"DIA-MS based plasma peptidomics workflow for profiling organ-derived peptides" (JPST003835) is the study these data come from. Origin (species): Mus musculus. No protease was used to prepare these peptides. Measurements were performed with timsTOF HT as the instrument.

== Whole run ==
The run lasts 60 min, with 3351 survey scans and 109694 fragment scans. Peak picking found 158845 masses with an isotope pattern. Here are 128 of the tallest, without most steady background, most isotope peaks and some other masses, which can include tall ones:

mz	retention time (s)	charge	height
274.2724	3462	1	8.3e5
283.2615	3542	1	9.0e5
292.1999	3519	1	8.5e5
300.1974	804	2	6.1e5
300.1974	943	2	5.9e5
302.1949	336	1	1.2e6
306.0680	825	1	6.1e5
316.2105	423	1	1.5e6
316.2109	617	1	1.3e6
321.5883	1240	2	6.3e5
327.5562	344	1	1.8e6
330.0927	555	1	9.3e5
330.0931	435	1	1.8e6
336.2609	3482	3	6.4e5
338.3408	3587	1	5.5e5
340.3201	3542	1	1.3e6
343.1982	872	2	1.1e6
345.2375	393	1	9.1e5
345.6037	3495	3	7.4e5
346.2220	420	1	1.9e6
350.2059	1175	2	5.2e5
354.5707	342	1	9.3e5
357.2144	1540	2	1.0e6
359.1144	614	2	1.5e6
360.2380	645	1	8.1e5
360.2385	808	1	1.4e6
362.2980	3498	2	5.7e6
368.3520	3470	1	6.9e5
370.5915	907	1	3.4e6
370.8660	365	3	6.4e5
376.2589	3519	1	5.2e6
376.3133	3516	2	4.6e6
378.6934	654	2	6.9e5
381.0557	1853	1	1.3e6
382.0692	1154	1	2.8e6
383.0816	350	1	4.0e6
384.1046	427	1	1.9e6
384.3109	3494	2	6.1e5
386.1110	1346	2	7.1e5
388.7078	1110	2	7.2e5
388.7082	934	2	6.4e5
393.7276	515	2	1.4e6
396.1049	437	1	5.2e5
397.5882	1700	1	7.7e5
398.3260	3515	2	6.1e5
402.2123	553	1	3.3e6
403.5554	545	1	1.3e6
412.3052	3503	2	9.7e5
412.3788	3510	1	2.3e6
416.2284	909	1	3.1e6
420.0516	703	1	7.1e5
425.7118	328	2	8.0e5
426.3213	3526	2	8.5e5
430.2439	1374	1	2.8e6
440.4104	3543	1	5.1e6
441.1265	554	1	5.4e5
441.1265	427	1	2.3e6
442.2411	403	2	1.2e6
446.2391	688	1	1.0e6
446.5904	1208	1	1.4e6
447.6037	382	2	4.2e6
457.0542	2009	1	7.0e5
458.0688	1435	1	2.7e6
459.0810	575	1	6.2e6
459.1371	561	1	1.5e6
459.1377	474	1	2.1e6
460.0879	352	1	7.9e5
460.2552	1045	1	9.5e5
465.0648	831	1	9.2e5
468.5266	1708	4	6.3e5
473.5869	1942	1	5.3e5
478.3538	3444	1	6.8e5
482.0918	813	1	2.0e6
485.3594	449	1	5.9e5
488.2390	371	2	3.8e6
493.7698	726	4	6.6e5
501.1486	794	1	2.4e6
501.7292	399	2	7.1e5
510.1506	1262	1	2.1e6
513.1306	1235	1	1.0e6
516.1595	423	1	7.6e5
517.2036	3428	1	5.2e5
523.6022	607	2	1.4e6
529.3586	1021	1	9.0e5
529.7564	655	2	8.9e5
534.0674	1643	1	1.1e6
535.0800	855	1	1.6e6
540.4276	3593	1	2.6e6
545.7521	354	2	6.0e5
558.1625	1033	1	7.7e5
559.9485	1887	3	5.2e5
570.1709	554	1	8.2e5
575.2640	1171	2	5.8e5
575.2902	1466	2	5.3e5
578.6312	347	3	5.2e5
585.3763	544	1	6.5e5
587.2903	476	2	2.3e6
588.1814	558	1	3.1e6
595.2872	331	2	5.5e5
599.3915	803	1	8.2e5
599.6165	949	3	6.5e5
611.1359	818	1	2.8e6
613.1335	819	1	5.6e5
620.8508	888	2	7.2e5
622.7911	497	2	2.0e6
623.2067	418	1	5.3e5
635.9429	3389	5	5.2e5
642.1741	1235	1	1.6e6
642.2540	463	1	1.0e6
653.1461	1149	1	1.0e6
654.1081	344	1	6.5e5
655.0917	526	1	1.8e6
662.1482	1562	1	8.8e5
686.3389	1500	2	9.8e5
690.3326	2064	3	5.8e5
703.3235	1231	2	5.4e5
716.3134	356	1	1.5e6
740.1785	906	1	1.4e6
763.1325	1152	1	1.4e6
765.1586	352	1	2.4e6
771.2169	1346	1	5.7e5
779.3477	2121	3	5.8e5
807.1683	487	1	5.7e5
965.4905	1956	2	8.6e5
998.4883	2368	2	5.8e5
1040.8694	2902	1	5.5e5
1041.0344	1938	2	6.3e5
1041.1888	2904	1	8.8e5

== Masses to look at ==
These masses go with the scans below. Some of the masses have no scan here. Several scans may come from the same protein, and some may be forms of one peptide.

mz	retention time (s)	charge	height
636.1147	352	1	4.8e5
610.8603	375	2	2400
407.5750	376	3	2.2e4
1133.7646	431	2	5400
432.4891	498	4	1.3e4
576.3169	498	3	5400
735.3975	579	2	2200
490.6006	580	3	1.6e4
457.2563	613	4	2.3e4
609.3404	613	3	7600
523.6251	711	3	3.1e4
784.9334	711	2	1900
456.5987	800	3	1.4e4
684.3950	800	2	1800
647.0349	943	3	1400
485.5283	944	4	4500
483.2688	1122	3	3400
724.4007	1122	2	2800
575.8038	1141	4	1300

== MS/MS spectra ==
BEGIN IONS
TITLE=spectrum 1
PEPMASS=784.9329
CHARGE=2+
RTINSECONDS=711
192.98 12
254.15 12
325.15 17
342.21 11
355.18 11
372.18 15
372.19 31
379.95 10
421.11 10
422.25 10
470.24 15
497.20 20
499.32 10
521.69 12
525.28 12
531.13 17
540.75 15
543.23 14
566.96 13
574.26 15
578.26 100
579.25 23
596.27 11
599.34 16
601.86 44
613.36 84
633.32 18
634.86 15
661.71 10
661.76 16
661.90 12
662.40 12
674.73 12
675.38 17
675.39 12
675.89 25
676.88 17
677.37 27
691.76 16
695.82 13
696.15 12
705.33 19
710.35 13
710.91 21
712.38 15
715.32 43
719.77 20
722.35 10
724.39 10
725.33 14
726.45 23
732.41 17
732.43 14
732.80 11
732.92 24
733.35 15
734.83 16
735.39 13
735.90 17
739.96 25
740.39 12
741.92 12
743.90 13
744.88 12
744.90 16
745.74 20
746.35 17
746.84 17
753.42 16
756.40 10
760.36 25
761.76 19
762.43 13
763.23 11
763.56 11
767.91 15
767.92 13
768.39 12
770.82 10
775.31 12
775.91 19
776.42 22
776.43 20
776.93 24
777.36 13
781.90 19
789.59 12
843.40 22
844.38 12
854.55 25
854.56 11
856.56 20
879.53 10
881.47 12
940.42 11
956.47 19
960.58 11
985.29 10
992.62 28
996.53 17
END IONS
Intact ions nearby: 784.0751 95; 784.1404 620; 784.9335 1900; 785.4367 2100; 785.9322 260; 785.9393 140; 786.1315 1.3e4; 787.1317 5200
Shortlist:
  VNSAKIIKHPNFNS: 0.99
Source protein: Trypsin-4 (Try4, Q9R0T7) (or a close relative)
Ion assignments: {"y5": 578.26, "y6": 715.32, "y10 2+": 599.34, "y11 2+": 634.86, "y13 2+": 735.39, "b4": 372.19, "b6": 613.36, "b7": 726.45, "b8": 854.55, "b11 2+": 601.86, "b12 2+": 675.39, "b13 2+": 732.41, "y8-NH3 2+": 470.24, "precursor-NH3 2+": 776.42, "b13 2+ isotope": 732.92, "y13 2+ isotope": 735.90}

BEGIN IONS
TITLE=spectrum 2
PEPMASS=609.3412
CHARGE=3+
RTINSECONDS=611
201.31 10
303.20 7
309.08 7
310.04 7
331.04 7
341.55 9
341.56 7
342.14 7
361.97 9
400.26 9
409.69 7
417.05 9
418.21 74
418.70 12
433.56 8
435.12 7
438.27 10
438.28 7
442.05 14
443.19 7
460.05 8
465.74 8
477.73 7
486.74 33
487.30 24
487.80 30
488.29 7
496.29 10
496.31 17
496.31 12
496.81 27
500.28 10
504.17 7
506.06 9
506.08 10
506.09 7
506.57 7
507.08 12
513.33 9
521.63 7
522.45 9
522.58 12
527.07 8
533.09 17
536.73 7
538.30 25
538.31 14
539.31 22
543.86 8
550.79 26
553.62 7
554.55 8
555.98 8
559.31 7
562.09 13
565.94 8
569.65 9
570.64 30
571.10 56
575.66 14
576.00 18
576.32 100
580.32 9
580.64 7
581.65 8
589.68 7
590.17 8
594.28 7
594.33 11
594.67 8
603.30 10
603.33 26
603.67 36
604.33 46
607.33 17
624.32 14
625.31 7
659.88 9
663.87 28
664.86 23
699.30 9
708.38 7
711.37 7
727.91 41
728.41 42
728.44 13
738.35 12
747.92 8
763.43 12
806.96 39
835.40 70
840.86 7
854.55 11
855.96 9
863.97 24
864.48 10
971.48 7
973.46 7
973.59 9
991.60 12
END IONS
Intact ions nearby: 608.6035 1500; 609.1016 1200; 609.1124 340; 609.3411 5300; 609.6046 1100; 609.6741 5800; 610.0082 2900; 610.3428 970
Relative to scan 1, the neutral mass is about 257.15 Da heavier. Shared peaks include that scan's b8. Shifted by that mass, divided by the ion's charge: that scan's y5 to 835.40 (y7 here), y10 2+ to 727.91 (y12 2+ here), y11 2+ to 763.43 (y13 2+ here), y13 2+ to 863.97 (y15 2+ here).
Shortlist:
  VNSAKIIKHPNFNSRT: 0.99
Source protein: Trypsin-4 (Try4, Q9R0T7) (or a close relative)
Ion assignments: {"y5": 624.32, "y6": 738.35, "y7": 835.40, "y7 2+": 418.21, "y8 2+": 486.74, "y9 2+": 550.79, "y10 2+": 607.33, "y11 2+": 663.87, "y12 2+": 727.91, "y13 2+": 763.43, "y14 2+": 806.96, "y15 2+": 863.97, "y15 3+": 576.32, "b5": 500.28, "b8": 854.55, "b9": 991.60, "b9 2+": 496.31, "y7-NH3 2+": 409.69, "y8-H2O 2+": 477.73, "b9-H2O": 973.59, "b9-H2O 2+": 487.30, "b9-NH3 2+": 487.80, "precursor-H2O 3+": 603.33, "precursor-NH3 3+": 603.67, "internal SAKI": 400.26, "y12 2+ isotope": 728.41}

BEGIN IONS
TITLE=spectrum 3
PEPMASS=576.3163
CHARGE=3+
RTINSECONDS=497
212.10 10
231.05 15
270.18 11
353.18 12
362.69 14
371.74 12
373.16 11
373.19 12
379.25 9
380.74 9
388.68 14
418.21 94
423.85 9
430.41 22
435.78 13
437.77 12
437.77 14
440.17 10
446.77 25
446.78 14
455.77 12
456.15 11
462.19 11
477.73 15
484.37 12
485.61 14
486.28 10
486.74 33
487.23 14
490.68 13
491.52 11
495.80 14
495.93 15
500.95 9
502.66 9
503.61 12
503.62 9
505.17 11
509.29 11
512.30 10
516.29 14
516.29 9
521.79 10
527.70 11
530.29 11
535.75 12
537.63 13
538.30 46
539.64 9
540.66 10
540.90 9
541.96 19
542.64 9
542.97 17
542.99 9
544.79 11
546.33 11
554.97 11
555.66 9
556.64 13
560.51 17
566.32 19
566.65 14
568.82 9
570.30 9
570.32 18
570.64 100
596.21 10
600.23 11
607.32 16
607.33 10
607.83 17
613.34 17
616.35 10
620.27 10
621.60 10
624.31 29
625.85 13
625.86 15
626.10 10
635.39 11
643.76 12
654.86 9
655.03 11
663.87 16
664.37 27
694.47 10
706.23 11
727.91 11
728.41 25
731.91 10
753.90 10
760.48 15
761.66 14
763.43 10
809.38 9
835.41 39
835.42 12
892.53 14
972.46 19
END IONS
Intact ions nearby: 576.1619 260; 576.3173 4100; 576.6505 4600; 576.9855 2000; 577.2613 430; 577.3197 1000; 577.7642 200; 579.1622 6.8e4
Compared with scan 2, this peptide measures about 99.07 Da lighter. Shared peaks include that scan's y5, y7, y7 2+, y8 2+, y10 2+, y11 2+, y12 2+ and y13 2+. Shifted by that mass, divided by the ion's charge: scan 2's b9 to 892.53 (b8 here), b9 2+ to 446.77 (b8 2+ here).
Shortlist:
  NSAKIIKHPNFNSRT: 0.99
Source protein: Trypsin-4 (Try4, Q9R0T7) (or a close relative)
Ion assignments: {"y5": 624.31, "y7": 835.41, "y7 2+": 418.21, "y8": 972.46, "y8 2+": 486.74, "y10 2+": 607.32, "y11 2+": 663.87, "y12 2+": 727.91, "y12 3+": 485.61, "y13 2+": 763.43, "y13 3+": 509.29, "y14 3+": 538.30, "b8": 892.53, "b8 2+": 446.77, "b11 2+": 625.86, "y8-H2O 2+": 477.73, "y11-H2O 2+": 654.86, "b8-H2O 2+": 437.77, "precursor-H2O 3+": 570.32, "precursor-NH3 3+": 570.64, "internal IKH": 379.25, "y10 2+ isotope": 607.83}

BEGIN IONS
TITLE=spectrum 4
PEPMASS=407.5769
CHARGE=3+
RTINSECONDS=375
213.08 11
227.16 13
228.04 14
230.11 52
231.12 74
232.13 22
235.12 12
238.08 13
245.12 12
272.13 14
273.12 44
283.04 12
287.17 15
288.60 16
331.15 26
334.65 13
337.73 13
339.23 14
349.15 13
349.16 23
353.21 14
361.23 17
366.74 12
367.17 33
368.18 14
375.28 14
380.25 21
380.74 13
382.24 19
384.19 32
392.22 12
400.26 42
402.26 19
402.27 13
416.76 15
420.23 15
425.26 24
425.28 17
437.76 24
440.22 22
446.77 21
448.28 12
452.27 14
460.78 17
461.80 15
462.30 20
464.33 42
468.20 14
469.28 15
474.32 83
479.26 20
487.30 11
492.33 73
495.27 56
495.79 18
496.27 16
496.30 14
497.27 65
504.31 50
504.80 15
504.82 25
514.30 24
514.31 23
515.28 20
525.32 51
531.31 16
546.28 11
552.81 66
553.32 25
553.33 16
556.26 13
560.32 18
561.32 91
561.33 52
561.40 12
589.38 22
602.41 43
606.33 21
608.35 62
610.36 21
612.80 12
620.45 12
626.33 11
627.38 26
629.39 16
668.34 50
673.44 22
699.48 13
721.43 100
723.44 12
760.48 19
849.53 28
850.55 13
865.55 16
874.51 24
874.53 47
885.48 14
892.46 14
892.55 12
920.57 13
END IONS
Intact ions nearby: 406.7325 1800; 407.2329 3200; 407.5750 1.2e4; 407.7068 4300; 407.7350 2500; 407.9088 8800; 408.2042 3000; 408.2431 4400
Compared with scan 1, the neutral mass is about 348.14 Da lighter. Moved by the same mass, divided by the ion's charge: scan 1's y5 to 230.11 (y2 here), y6 to 367.17 (y3 here), y10 2+ to 425.26 (y7 2+ here), y11 2+ to 460.78 (y8 2+ here), y13 2+ to 561.32 (y10 2+ here).
Shortlist:
  VNSAKIIKHPN: 0.99
Source protein: Trypsin-4 (Try4, Q9R0T7) (or a close relative)
Ion assignments: {"y2": 230.11, "y3": 367.17, "y4": 495.27, "y5": 608.35, "y6": 721.43, "y7": 849.53, "y7 2+": 425.26, "y8": 920.57, "y8 2+": 460.78, "y9 2+": 504.31, "y10 2+": 561.32, "b9 2+": 496.30, "y3-H2O": 349.16, "y7-NH3 2+": 416.76, "y8-NH3 2+": 452.27, "y9-NH3 2+": 495.79, "y10-NH3 2+": 552.81, "b9-H2O 2+": 487.30, "internal NSA": 273.12, "internal SAK": 287.17, "internal SAKI": 400.26, "internal IIKH": 492.33}

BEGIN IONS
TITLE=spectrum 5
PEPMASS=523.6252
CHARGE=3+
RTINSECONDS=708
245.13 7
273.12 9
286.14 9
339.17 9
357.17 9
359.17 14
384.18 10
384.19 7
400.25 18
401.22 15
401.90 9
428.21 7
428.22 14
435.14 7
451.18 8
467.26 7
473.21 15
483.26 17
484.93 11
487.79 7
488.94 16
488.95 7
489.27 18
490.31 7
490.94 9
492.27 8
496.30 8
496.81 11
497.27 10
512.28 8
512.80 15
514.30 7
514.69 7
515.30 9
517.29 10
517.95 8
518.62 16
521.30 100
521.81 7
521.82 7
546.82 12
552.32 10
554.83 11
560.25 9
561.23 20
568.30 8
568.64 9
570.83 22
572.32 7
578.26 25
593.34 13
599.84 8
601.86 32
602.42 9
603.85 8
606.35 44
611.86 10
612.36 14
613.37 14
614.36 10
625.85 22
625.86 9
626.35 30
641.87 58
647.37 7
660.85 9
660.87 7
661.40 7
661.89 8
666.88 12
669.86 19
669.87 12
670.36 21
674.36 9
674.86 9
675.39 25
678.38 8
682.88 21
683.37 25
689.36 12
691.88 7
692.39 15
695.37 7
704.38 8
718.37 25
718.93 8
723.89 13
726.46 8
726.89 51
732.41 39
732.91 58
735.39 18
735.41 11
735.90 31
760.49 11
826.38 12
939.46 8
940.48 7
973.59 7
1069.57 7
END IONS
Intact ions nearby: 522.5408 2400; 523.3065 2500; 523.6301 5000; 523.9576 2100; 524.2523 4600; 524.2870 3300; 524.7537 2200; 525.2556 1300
The same neutral mass as scan 1, in a different charge state and at about the same time. The peaks in common include that scan's b6, b7, b11 2+, b12 2+, b13 2+, y5 and y13 2+.
Shortlist:
  VNSAKIIKHPNFNS: 0.99
Source protein: Trypsin-4 (Try4, Q9R0T7) (or a close relative)
Ion assignments: {"y5": 578.26, "y9": 1069.57, "y12 2+": 678.38, "y13 2+": 735.39, "b6": 613.37, "b7": 726.46, "b9 2+": 496.30, "b11 2+": 601.86, "b12 2+": 675.39, "b13 2+": 732.41, "y5-H2O": 560.25, "y5-NH3": 561.23, "y7-NH3": 826.38, "y8-NH3": 939.46, "y11-H2O 2+": 625.85, "y11-NH3 2+": 626.35, "y12-NH3 2+": 669.86, "y13-NH3 2+": 726.89, "b5-NH3": 483.26, "b9-H2O": 973.59, "b9-NH3 2+": 487.79, "b11-NH3 2+": 593.34, "b12-NH3 2+": 666.88, "b13-NH3 2+": 723.89, "precursor-NH3 3+": 517.95, "internal NSA": 273.12, "internal PNF": 359.17, "internal SAKI": 400.25, "internal NSAK": 401.22, "y12-NH3 2+ isotope": 670.36, "b13 2+ isotope": 732.91, "y13 2+ isotope": 735.90}

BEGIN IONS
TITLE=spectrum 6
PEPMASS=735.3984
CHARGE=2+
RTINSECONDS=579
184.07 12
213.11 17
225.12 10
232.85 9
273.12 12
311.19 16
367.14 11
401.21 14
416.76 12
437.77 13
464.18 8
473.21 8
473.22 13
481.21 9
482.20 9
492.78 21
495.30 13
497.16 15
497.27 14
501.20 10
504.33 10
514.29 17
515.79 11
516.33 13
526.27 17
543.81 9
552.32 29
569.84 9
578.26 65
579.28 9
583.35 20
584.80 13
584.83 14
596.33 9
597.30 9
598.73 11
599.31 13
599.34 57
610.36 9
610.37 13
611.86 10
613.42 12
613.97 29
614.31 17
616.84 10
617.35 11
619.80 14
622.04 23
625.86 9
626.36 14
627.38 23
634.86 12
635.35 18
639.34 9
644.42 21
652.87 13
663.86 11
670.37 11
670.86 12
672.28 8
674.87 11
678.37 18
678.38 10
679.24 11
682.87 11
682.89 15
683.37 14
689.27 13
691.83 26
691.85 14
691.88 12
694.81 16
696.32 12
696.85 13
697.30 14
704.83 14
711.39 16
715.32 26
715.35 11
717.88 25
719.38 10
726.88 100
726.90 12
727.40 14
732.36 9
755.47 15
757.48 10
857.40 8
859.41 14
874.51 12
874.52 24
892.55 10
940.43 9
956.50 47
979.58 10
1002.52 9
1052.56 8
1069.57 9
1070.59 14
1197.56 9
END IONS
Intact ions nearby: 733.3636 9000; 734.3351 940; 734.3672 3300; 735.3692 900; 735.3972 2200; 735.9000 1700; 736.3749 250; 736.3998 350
Relative to scan 1, this peptide measures about 99.07 Da lighter. Recurring here: scan 1's y5, y6, y10 2+ and y11 2+. Moved by the same mass, divided by the ion's charge: scan 1's b4 to 273.12 (b3 here), b6 to 514.29 (b5 here), b7 to 627.38 (b6 here), b8 to 755.47 (b7 here), b11 2+ to 552.32 (b10 2+ here).
Shortlist:
  NSAKIIKHPNFNS: 0.99
Source protein: Trypsin-4 (Try4, Q9R0T7) (or a close relative)
Ion assignments: {"y4": 481.21, "y5": 578.26, "y6": 715.32, "y8": 956.50, "y9": 1069.57, "y10 2+": 599.34, "y11 2+": 634.86, "y12 2+": 678.38, "b3": 273.12, "b4": 401.21, "b5": 514.29, "b6": 627.38, "b7": 755.47, "b9 2+": 495.30, "b10 2+": 552.32, "b11 2+": 625.86, "b12 2+": 682.87, "y4-NH3": 464.18, "y6-H2O": 697.30, "y9-NH3": 1052.56, "y11-NH3 2+": 626.36, "b2-H2O": 184.07, "b5-NH3": 497.27, "b6-NH3": 610.36, "b8-H2O": 874.52, "b8-H2O 2+": 437.77, "b10-NH3 2+": 543.81, "b11-H2O 2+": 616.84, "b11-NH3 2+": 617.35, "precursor-NH3 2+": 726.88, "internal PNFN": 473.21, "b12 2+ isotope": 683.37}

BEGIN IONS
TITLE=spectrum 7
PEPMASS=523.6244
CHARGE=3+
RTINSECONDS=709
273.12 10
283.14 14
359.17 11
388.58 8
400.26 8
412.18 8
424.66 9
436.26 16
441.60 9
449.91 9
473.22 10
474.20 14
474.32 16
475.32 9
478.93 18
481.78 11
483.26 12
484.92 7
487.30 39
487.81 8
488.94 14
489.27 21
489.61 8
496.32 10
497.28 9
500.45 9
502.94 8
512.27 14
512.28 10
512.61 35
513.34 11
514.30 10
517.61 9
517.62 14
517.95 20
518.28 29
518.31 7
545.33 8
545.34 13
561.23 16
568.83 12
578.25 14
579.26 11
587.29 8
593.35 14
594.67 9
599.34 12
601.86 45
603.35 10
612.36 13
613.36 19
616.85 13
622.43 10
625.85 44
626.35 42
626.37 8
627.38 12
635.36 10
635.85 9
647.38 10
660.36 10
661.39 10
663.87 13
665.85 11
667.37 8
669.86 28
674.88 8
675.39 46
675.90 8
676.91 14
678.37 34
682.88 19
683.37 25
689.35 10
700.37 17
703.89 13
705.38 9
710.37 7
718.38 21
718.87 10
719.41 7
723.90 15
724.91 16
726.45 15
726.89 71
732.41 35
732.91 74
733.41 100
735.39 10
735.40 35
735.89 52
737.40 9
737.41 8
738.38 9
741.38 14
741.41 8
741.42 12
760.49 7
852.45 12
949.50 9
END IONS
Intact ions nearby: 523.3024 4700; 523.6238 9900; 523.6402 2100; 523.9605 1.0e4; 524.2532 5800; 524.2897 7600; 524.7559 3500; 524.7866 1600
Same neutral mass as scan 1, at another charge and at about the same time. Shared peaks include scan 1's b6, b7, b11 2+, b12 2+, b13 2+, y5, y10 2+ and y13 2+.
Shortlist:
  VNSAKIIKHPNFNS: 0.99
Source protein: Trypsin-4 (Try4, Q9R0T7) (or a close relative)
Ion assignments: {"y5": 578.25, "y10 2+": 599.34, "y12 2+": 678.37, "y13 2+": 735.40, "b6": 613.36, "b7": 726.45, "b11 2+": 601.86, "b12 2+": 675.39, "b13 2+": 732.41, "y5-NH3": 561.23, "y11-H2O 2+": 625.85, "y11-NH3 2+": 626.35, "y12-NH3 2+": 669.86, "y13-NH3 2+": 726.89, "b3-H2O": 283.14, "b5-NH3": 483.26, "b9-H2O 2+": 487.30, "b11-NH3 2+": 593.35, "b13-NH3 2+": 723.90, "precursor-H2O 3+": 517.62, "precursor-NH3 3+": 517.95, "internal NSA": 273.12, "internal PNF": 359.17, "internal SAKI": 400.26, "internal PNFN": 473.22, "precursor-NH3 3+ isotope": 518.28}

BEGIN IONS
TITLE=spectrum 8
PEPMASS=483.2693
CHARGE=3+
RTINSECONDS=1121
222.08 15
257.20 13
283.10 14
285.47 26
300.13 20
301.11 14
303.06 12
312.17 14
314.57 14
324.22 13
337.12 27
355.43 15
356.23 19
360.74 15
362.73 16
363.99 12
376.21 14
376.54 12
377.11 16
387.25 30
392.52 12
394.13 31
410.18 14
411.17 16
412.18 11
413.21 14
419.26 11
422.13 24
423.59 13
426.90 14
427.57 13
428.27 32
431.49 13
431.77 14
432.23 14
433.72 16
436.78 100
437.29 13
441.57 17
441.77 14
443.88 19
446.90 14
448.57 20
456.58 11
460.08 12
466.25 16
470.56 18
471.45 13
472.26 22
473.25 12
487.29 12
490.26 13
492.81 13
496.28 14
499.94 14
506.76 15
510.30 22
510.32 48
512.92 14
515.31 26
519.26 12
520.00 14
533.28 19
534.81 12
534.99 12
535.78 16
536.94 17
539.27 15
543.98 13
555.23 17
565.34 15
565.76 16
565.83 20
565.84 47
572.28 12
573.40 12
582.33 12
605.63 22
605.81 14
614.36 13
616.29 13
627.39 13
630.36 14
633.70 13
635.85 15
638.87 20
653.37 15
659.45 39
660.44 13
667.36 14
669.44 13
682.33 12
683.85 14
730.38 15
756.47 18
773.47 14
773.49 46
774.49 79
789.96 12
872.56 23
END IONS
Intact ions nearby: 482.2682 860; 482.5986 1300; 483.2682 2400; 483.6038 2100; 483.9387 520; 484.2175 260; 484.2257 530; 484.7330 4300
Shortlist:
  GNEQFVNSAKIIK: 0.99
Source protein: Trypsin-4 (Try4, Q9R0T7) (or a close relative)
Ion assignments: {"y6": 659.45, "y7": 773.49, "y7 2+": 387.25, "y8": 872.56, "y8 2+": 436.78, "y9 2+": 510.32, "y11 2+": 638.87, "b3": 301.11, "y7-NH3": 756.47, "y8-NH3 2+": 428.27, "y10-H2O 2+": 565.34, "y10-NH3 2+": 565.83, "y11-NH3 2+": 630.36, "b4-H2O": 411.17}

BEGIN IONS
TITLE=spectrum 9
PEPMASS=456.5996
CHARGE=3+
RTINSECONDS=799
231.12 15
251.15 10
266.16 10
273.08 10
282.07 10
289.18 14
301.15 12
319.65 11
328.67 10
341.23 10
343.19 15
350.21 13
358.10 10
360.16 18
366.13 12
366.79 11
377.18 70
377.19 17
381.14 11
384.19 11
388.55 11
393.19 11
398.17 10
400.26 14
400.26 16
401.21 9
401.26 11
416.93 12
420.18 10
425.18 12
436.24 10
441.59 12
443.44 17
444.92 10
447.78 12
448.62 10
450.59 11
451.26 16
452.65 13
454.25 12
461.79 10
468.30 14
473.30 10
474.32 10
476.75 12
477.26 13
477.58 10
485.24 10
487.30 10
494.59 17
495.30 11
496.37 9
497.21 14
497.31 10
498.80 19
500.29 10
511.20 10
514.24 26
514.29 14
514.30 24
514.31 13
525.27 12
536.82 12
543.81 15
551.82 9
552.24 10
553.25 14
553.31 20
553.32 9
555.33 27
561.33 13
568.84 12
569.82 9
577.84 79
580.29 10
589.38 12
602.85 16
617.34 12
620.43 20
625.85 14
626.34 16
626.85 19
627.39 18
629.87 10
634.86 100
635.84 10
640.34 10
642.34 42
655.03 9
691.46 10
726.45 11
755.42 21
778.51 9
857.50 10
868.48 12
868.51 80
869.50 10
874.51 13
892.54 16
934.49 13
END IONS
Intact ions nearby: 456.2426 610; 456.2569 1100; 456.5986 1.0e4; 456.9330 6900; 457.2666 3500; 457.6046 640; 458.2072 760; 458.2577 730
Compared with scan 4, this peptide measures about 147.07 Da heavier. Moved by the same mass: scan 4's y2 to 377.18 (y3 here), y3 to 514.24 (y4 here), y4 to 642.34 (y5 here), y5 to 755.42 (y6 here), y6 to 868.51 (y7 here).
Shortlist:
  VNSAKIIKHPNF: 0.99
Source protein: Trypsin-4 (Try4, Q9R0T7) (or a close relative)
Ion assignments: {"y3": 377.18, "y4": 514.24, "y5": 642.34, "y6": 755.42, "y7": 868.51, "y8 2+": 498.80, "y10 2+": 577.84, "y11 2+": 634.86, "b3": 301.15, "b7": 726.45, "y3-NH3": 360.16, "y4-NH3": 497.21, "y10-H2O 2+": 568.84, "y11-H2O 2+": 625.85, "y11-NH3 2+": 626.34, "b9-H2O 2+": 487.30, "precursor-H2O 3+": 450.59, "internal SAKI": 400.26, "internal KHPN": 477.26, "y11-NH3 2+ isotope": 626.85}

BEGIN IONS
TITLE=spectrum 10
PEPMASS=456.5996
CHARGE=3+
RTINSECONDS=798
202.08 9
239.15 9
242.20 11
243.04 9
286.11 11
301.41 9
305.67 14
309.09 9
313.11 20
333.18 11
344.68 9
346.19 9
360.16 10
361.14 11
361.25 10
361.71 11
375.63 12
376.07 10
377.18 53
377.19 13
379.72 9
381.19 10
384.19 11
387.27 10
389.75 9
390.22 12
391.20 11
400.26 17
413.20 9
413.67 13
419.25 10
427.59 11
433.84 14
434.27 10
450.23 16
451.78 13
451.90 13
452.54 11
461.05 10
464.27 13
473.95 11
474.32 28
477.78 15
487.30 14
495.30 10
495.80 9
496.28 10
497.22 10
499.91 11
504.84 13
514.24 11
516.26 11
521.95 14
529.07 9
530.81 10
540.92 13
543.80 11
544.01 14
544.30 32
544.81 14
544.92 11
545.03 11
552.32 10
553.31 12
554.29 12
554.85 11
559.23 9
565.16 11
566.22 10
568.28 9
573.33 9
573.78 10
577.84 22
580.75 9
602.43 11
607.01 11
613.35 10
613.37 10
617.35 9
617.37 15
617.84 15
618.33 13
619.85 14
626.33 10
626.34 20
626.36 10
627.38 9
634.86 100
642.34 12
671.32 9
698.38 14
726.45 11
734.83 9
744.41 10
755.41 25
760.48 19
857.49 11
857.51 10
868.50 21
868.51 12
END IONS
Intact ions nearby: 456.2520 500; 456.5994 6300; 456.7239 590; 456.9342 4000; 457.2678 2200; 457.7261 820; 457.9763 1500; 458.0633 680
Same precursor as scan 9 and at about the same time. Recurring here: scan 9's b7, y3, y4, y5, y6, y7, y10 2+ and y11 2+.
Shortlist:
  VNSAKIIKHPNF: 0.99
Source protein: Trypsin-4 (Try4, Q9R0T7) (or a close relative)
Ion assignments: {"y3": 377.18, "y4": 514.24, "y5": 642.34, "y6": 755.41, "y7": 868.50, "y10 2+": 577.84, "y11 2+": 634.86, "b6": 613.37, "b7": 726.45, "y3-NH3": 360.16, "y4-NH3": 497.22, "y11-NH3 2+": 626.34, "b9-H2O 2+": 487.30, "internal SAKI": 400.26}

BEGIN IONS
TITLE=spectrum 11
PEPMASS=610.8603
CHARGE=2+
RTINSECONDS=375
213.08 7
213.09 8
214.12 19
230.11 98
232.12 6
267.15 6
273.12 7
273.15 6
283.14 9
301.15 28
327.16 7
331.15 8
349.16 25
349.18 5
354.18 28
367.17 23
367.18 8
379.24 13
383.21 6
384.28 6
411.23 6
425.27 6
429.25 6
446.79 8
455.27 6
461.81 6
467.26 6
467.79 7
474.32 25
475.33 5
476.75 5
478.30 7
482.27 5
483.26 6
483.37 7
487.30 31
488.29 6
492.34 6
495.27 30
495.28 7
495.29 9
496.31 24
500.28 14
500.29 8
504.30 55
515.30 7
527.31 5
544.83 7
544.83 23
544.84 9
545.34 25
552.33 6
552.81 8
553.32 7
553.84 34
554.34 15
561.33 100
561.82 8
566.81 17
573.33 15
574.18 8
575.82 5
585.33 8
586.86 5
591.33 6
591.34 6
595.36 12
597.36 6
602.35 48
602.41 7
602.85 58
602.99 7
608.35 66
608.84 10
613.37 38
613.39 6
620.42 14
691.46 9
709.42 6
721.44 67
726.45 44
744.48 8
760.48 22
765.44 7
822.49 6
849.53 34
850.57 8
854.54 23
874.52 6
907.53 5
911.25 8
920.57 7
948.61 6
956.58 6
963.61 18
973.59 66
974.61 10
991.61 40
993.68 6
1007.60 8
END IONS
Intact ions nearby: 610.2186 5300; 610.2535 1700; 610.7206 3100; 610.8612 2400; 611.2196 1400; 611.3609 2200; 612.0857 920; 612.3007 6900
Same neutral mass as scan 4, in a different charge state and at about the same time. Shared peaks include scan 4's y4, y5, y6, y7, y7 2+, y8, y9 2+ and y10 2+.
Shortlist:
  VNSAKIIKHPN: 0.99
Source protein: Trypsin-4 (Try4, Q9R0T7) (or a close relative)
Ion assignments: {"y2": 230.11, "y3": 367.17, "y4": 495.27, "y5": 608.35, "y6": 721.44, "y7": 849.53, "y7 2+": 425.27, "y8": 920.57, "y9": 1007.60, "y9 2+": 504.30, "y10 2+": 561.33, "b2": 214.12, "b3": 301.15, "b5": 500.28, "b6": 613.37, "b7": 726.45, "b8": 854.54, "b9": 991.61, "b9 2+": 496.31, "b10 2+": 544.83, "y2-NH3": 213.09, "y5-NH3": 591.33, "y9-H2O 2+": 495.29, "y10-NH3 2+": 552.81, "b3-H2O": 283.14, "b4-H2O": 354.18, "b5-H2O": 482.27, "b5-NH3": 483.26, "b6-H2O": 595.36, "b7-NH3": 709.42, "b9-H2O": 973.59, "b9-H2O 2+": 487.30, "a3": 273.15, "a9": 963.61, "precursor-NH3 2+": 602.35, "internal IKH": 379.24, "internal KIIK": 483.37, "b10 2+ isotope": 545.34, "precursor-NH3 2+ isotope": 602.85}

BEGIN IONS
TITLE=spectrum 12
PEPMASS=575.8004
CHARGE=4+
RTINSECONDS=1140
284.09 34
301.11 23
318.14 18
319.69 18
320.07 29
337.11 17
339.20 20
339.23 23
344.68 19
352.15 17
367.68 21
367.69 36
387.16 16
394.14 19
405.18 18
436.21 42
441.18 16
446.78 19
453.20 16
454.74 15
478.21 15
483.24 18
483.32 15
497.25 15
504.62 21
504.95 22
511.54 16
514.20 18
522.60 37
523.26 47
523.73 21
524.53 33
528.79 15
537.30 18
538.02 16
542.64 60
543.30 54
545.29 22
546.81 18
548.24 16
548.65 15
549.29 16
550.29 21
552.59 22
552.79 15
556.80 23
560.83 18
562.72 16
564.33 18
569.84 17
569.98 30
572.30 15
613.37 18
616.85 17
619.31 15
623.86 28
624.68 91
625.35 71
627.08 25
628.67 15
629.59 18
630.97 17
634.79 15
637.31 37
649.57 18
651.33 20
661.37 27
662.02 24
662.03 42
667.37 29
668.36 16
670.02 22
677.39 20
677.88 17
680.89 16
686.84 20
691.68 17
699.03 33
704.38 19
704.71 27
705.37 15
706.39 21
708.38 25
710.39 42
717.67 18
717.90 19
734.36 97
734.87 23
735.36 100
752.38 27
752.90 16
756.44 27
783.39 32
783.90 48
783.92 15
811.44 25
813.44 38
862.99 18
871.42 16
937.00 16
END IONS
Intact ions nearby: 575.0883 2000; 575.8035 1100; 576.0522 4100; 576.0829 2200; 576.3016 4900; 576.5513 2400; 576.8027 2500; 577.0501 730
Compared with scan 8, this peptide measures about 852.39 Da heavier. The peaks in common include scan 8's b3. Shifted by that mass, divided by the ion's charge: that scan's y7 2+ to 813.44 (y14 2+ here), y8 2+ to 862.99 (y15 2+ here).
Shortlist:
  GNEQFVNSAKIIKHPNFNSR: 0.99
Source protein: Trypsin-4 (Try4, Q9R0T7) (or a close relative)
Ion assignments: {"y4": 523.26, "y5": 637.31, "y6": 734.36, "y6 2+": 367.69, "y7": 871.42, "y7 2+": 436.21, "y9 2+": 556.80, "y11 2+": 677.39, "y13 2+": 756.44, "y13 3+": 504.62, "y14 2+": 813.44, "y14 3+": 542.64, "y15 2+": 862.99, "y16 3+": 624.68, "y17 3+": 667.37, "y18 3+": 710.39, "b3": 301.11, "b14 2+": 783.92, "b3-NH3": 284.09, "b13-H2O 2+": 706.39, "internal EQF": 405.18}

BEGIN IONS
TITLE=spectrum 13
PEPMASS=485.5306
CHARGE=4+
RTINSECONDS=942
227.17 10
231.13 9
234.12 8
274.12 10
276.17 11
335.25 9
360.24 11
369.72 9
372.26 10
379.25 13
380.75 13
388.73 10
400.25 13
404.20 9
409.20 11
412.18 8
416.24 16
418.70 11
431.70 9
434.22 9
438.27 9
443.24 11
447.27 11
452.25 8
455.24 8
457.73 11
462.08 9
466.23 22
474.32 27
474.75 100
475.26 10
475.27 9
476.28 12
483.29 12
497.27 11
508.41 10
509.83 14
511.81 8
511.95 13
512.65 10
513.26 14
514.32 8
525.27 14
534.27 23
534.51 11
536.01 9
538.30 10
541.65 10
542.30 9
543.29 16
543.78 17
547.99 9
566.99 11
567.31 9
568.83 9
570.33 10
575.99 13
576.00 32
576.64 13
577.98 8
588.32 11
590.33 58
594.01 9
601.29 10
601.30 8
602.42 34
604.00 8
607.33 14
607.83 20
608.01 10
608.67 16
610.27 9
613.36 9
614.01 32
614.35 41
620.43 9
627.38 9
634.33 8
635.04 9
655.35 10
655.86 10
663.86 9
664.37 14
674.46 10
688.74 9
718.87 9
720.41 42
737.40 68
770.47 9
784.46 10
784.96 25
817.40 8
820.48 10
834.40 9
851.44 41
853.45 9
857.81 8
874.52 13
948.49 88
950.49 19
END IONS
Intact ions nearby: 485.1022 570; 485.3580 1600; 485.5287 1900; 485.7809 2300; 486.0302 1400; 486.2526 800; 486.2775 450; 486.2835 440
Against scan 2, the neutral mass is about 113.09 Da heavier. Shifted by that mass, divided by the ion's charge: that scan's y5 to 737.40 (y6 here), y6 to 851.44 (y7 here), y7 to 948.49 (y8 here), y7 2+ to 474.75 (y8 2+ here), y9 2+ to 607.33 (y10 2+ here).
Shortlist:
  VNSAKIIKHPNFNSRTL: 0.99
Source protein: Trypsin-4 (Try4, Q9R0T7) (or a close relative)
Ion assignments: {"y4": 476.28, "y5": 590.33, "y6": 737.40, "y7": 851.44, "y8": 948.49, "y8 2+": 474.75, "y10 2+": 607.33, "y11 2+": 663.86, "y12 2+": 720.41, "y13 2+": 784.46, "y15 3+": 575.99, "y16 3+": 614.01, "y7-NH3": 834.40, "y8-NH3 2+": 466.23, "y9-H2O 2+": 534.27, "y11-NH3 2+": 655.35, "internal IKH": 379.25, "internal SAKI": 400.25, "y10 2+ isotope": 607.83, "y16 3+ isotope": 614.35, "y11-NH3 2+ isotope": 655.86}

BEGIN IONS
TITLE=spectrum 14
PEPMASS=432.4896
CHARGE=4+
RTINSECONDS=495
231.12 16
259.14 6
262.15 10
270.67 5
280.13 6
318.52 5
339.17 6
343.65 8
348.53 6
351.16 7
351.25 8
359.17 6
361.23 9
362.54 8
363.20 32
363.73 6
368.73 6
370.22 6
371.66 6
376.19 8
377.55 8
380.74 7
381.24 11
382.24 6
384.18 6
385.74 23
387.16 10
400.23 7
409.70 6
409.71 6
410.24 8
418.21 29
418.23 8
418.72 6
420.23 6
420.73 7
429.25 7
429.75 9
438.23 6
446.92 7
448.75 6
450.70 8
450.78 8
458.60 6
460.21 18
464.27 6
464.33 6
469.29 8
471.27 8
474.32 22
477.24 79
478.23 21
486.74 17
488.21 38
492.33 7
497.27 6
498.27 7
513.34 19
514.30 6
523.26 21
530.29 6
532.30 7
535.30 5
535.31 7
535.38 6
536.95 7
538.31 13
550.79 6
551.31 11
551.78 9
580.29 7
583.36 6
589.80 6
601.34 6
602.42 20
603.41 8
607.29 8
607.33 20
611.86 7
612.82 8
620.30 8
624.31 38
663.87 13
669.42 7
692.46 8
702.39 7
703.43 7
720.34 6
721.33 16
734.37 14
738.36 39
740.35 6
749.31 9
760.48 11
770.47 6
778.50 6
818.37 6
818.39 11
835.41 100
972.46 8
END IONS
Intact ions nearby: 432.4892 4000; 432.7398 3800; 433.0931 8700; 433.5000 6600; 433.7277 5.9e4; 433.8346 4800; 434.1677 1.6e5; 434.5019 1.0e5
Same neutral mass as scan 3, at another charge and at about the same time. Shared peaks include scan 3's y5, y7, y7 2+, y8, y8 2+, y10 2+, y11 2+ and y14 3+.
Shortlist:
  NSAKIIKHPNFNSRT: 0.99
Source protein: Trypsin-4 (Try4, Q9R0T7) (or a close relative)
Ion assignments: {"y3": 363.20, "y4": 477.24, "y5": 624.31, "y6": 738.36, "y7": 835.41, "y7 2+": 418.21, "y8": 972.46, "y8 2+": 486.74, "y9 2+": 550.79, "y10 2+": 607.33, "y11 2+": 663.87, "y14 3+": 538.31, "b5": 514.30, "y2-NH3": 259.14, "y4-NH3": 460.21, "y5-NH3": 607.29, "y6-H2O": 720.34, "y6-NH3": 721.33, "y7-NH3": 818.39, "y7-NH3 2+": 409.70, "y8-NH3 2+": 478.23, "b4-NH3": 384.18, "b5-NH3": 497.27, "internal IIKH": 492.33}

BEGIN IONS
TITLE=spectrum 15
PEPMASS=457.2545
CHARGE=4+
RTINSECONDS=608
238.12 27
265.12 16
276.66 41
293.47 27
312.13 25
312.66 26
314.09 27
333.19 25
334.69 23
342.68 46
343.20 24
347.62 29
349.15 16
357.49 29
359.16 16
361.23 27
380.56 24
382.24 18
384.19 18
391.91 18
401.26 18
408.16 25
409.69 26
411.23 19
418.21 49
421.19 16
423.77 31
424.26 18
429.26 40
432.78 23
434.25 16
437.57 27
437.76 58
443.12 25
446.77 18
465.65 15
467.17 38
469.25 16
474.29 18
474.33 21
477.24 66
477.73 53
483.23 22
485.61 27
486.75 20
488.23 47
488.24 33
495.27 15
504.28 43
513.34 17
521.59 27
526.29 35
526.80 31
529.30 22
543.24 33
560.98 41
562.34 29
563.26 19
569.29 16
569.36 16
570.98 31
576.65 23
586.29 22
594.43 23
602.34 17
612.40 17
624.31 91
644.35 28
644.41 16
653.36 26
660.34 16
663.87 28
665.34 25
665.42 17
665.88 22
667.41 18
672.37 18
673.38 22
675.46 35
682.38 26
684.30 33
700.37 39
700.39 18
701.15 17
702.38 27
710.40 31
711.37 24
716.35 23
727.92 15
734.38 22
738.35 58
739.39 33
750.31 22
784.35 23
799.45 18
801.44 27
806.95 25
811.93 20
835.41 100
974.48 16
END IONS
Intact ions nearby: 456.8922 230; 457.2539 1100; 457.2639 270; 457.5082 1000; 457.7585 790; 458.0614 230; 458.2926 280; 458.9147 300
Same neutral mass as scan 2, at another charge and at about the same time. Shared peaks include scan 2's y5, y6, y7, y7 2+, y11 2+, y12 2+ and y14 2+.
Shortlist:
  VNSAKIIKHPNFNSRT: 0.90
Source protein: Trypsin-4 (Try4, Q9R0T7) (or a close relative)
Ion assignments: {"y4": 477.24, "y5": 624.31, "y5 2+": 312.66, "y6": 738.35, "y7": 835.41, "y7 2+": 418.21, "y11 2+": 663.87, "y12 2+": 727.92, "y12 3+": 485.61, "y14 2+": 806.95, "y7-NH3 2+": 409.69, "y8-H2O 2+": 477.73, "internal FNS": 349.15, "internal PNFNSR": 716.35}

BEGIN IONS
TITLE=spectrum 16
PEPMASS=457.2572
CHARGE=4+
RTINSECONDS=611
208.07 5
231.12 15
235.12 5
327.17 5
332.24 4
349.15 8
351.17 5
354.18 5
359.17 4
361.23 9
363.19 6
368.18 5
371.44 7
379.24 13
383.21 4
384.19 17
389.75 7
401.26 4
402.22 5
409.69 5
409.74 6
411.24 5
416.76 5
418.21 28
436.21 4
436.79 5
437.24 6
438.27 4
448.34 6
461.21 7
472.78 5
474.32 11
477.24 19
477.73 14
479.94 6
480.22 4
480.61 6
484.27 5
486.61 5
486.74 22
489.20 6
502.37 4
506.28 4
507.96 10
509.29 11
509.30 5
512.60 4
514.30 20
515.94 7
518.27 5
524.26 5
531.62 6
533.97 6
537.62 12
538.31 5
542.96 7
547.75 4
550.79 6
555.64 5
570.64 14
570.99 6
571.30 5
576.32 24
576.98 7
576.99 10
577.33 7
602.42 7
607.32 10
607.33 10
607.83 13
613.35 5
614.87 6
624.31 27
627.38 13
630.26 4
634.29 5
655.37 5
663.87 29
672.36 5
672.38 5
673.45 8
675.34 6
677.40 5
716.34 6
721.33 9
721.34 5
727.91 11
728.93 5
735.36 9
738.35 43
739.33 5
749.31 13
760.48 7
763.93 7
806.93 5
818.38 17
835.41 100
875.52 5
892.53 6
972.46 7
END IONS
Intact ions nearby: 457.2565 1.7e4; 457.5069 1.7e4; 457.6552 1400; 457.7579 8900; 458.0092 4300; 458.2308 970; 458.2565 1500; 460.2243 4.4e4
Same neutral mass as scan 2, at another charge and at about the same time. Shared peaks include scan 2's y7, y7 2+, y8 2+, y9 2+, y10 2+, y11 2+, y12 2+ and y15 3+.
Shortlist:
  VNSAKIIKHPNFNSRT: 0.99
Source protein: Trypsin-4 (Try4, Q9R0T7) (or a close relative)
Ion assignments: {"y3": 363.19, "y4": 477.24, "y5": 624.31, "y6": 738.35, "y7": 835.41, "y7 2+": 418.21, "y8": 972.46, "y8 2+": 486.74, "y9 2+": 550.79, "y10 2+": 607.33, "y11 2+": 663.87, "y12 2+": 727.91, "y13 3+": 509.29, "y14 2+": 806.93, "y14 3+": 538.31, "y15 3+": 576.32, "y6-NH3": 721.33, "y7-NH3": 818.38, "y7-NH3 2+": 409.69, "y8-H2O 2+": 477.73, "y11-NH3 2+": 655.37, "b4-H2O": 354.18, "internal HP": 235.12, "internal FNS": 349.15, "internal PNFNSR": 716.34, "y10 2+ isotope": 607.83}

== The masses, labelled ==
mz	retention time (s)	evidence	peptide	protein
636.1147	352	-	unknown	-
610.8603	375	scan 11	VNSAKIIKHPN	Try4 (or a close relative)
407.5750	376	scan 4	VNSAKIIKHPN	Try4 (or a close relative)
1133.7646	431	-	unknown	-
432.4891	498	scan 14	NSAKIIKHPNFNSRT	Try4 (or a close relative)
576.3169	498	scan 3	NSAKIIKHPNFNSRT	Try4 (or a close relative)
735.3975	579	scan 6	NSAKIIKHPNFNS	Try4 (or a close relative)
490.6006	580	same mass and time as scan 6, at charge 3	NSAKIIKHPNFNS	Try4 (or a close relative)
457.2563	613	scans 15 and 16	VNSAKIIKHPNFNSRT	Try4 (or a close relative)
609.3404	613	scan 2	VNSAKIIKHPNFNSRT	Try4 (or a close relative)
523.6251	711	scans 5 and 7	VNSAKIIKHPNFNS	Try4 (or a close relative)
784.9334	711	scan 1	VNSAKIIKHPNFNS	Try4 (or a close relative)
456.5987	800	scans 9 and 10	VNSAKIIKHPNF	Try4 (or a close relative)
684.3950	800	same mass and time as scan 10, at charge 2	VNSAKIIKHPNF	Try4 (or a close relative)
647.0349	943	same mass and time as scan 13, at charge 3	VNSAKIIKHPNFNSRTL	Try4 (or a close relative)
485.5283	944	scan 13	VNSAKIIKHPNFNSRTL	Try4 (or a close relative)
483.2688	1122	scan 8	GNEQFVNSAKIIK	Try4 (or a close relative)
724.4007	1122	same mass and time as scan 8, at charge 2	GNEQFVNSAKIIK	Try4 (or a close relative)
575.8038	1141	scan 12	GNEQFVNSAKIIKHPNFNSR	Try4 (or a close relative)

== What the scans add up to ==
- Scans 1, 2, 3, 4, 5, 6, 7, 8, 9, 10, 11, 12, 13, 14, 15 and 16: 9 peptides of Trypsin-4 (Try4, Q9R0T7). These scans cover residues 83-104 of its 246 residues. Each could also come from a close relative.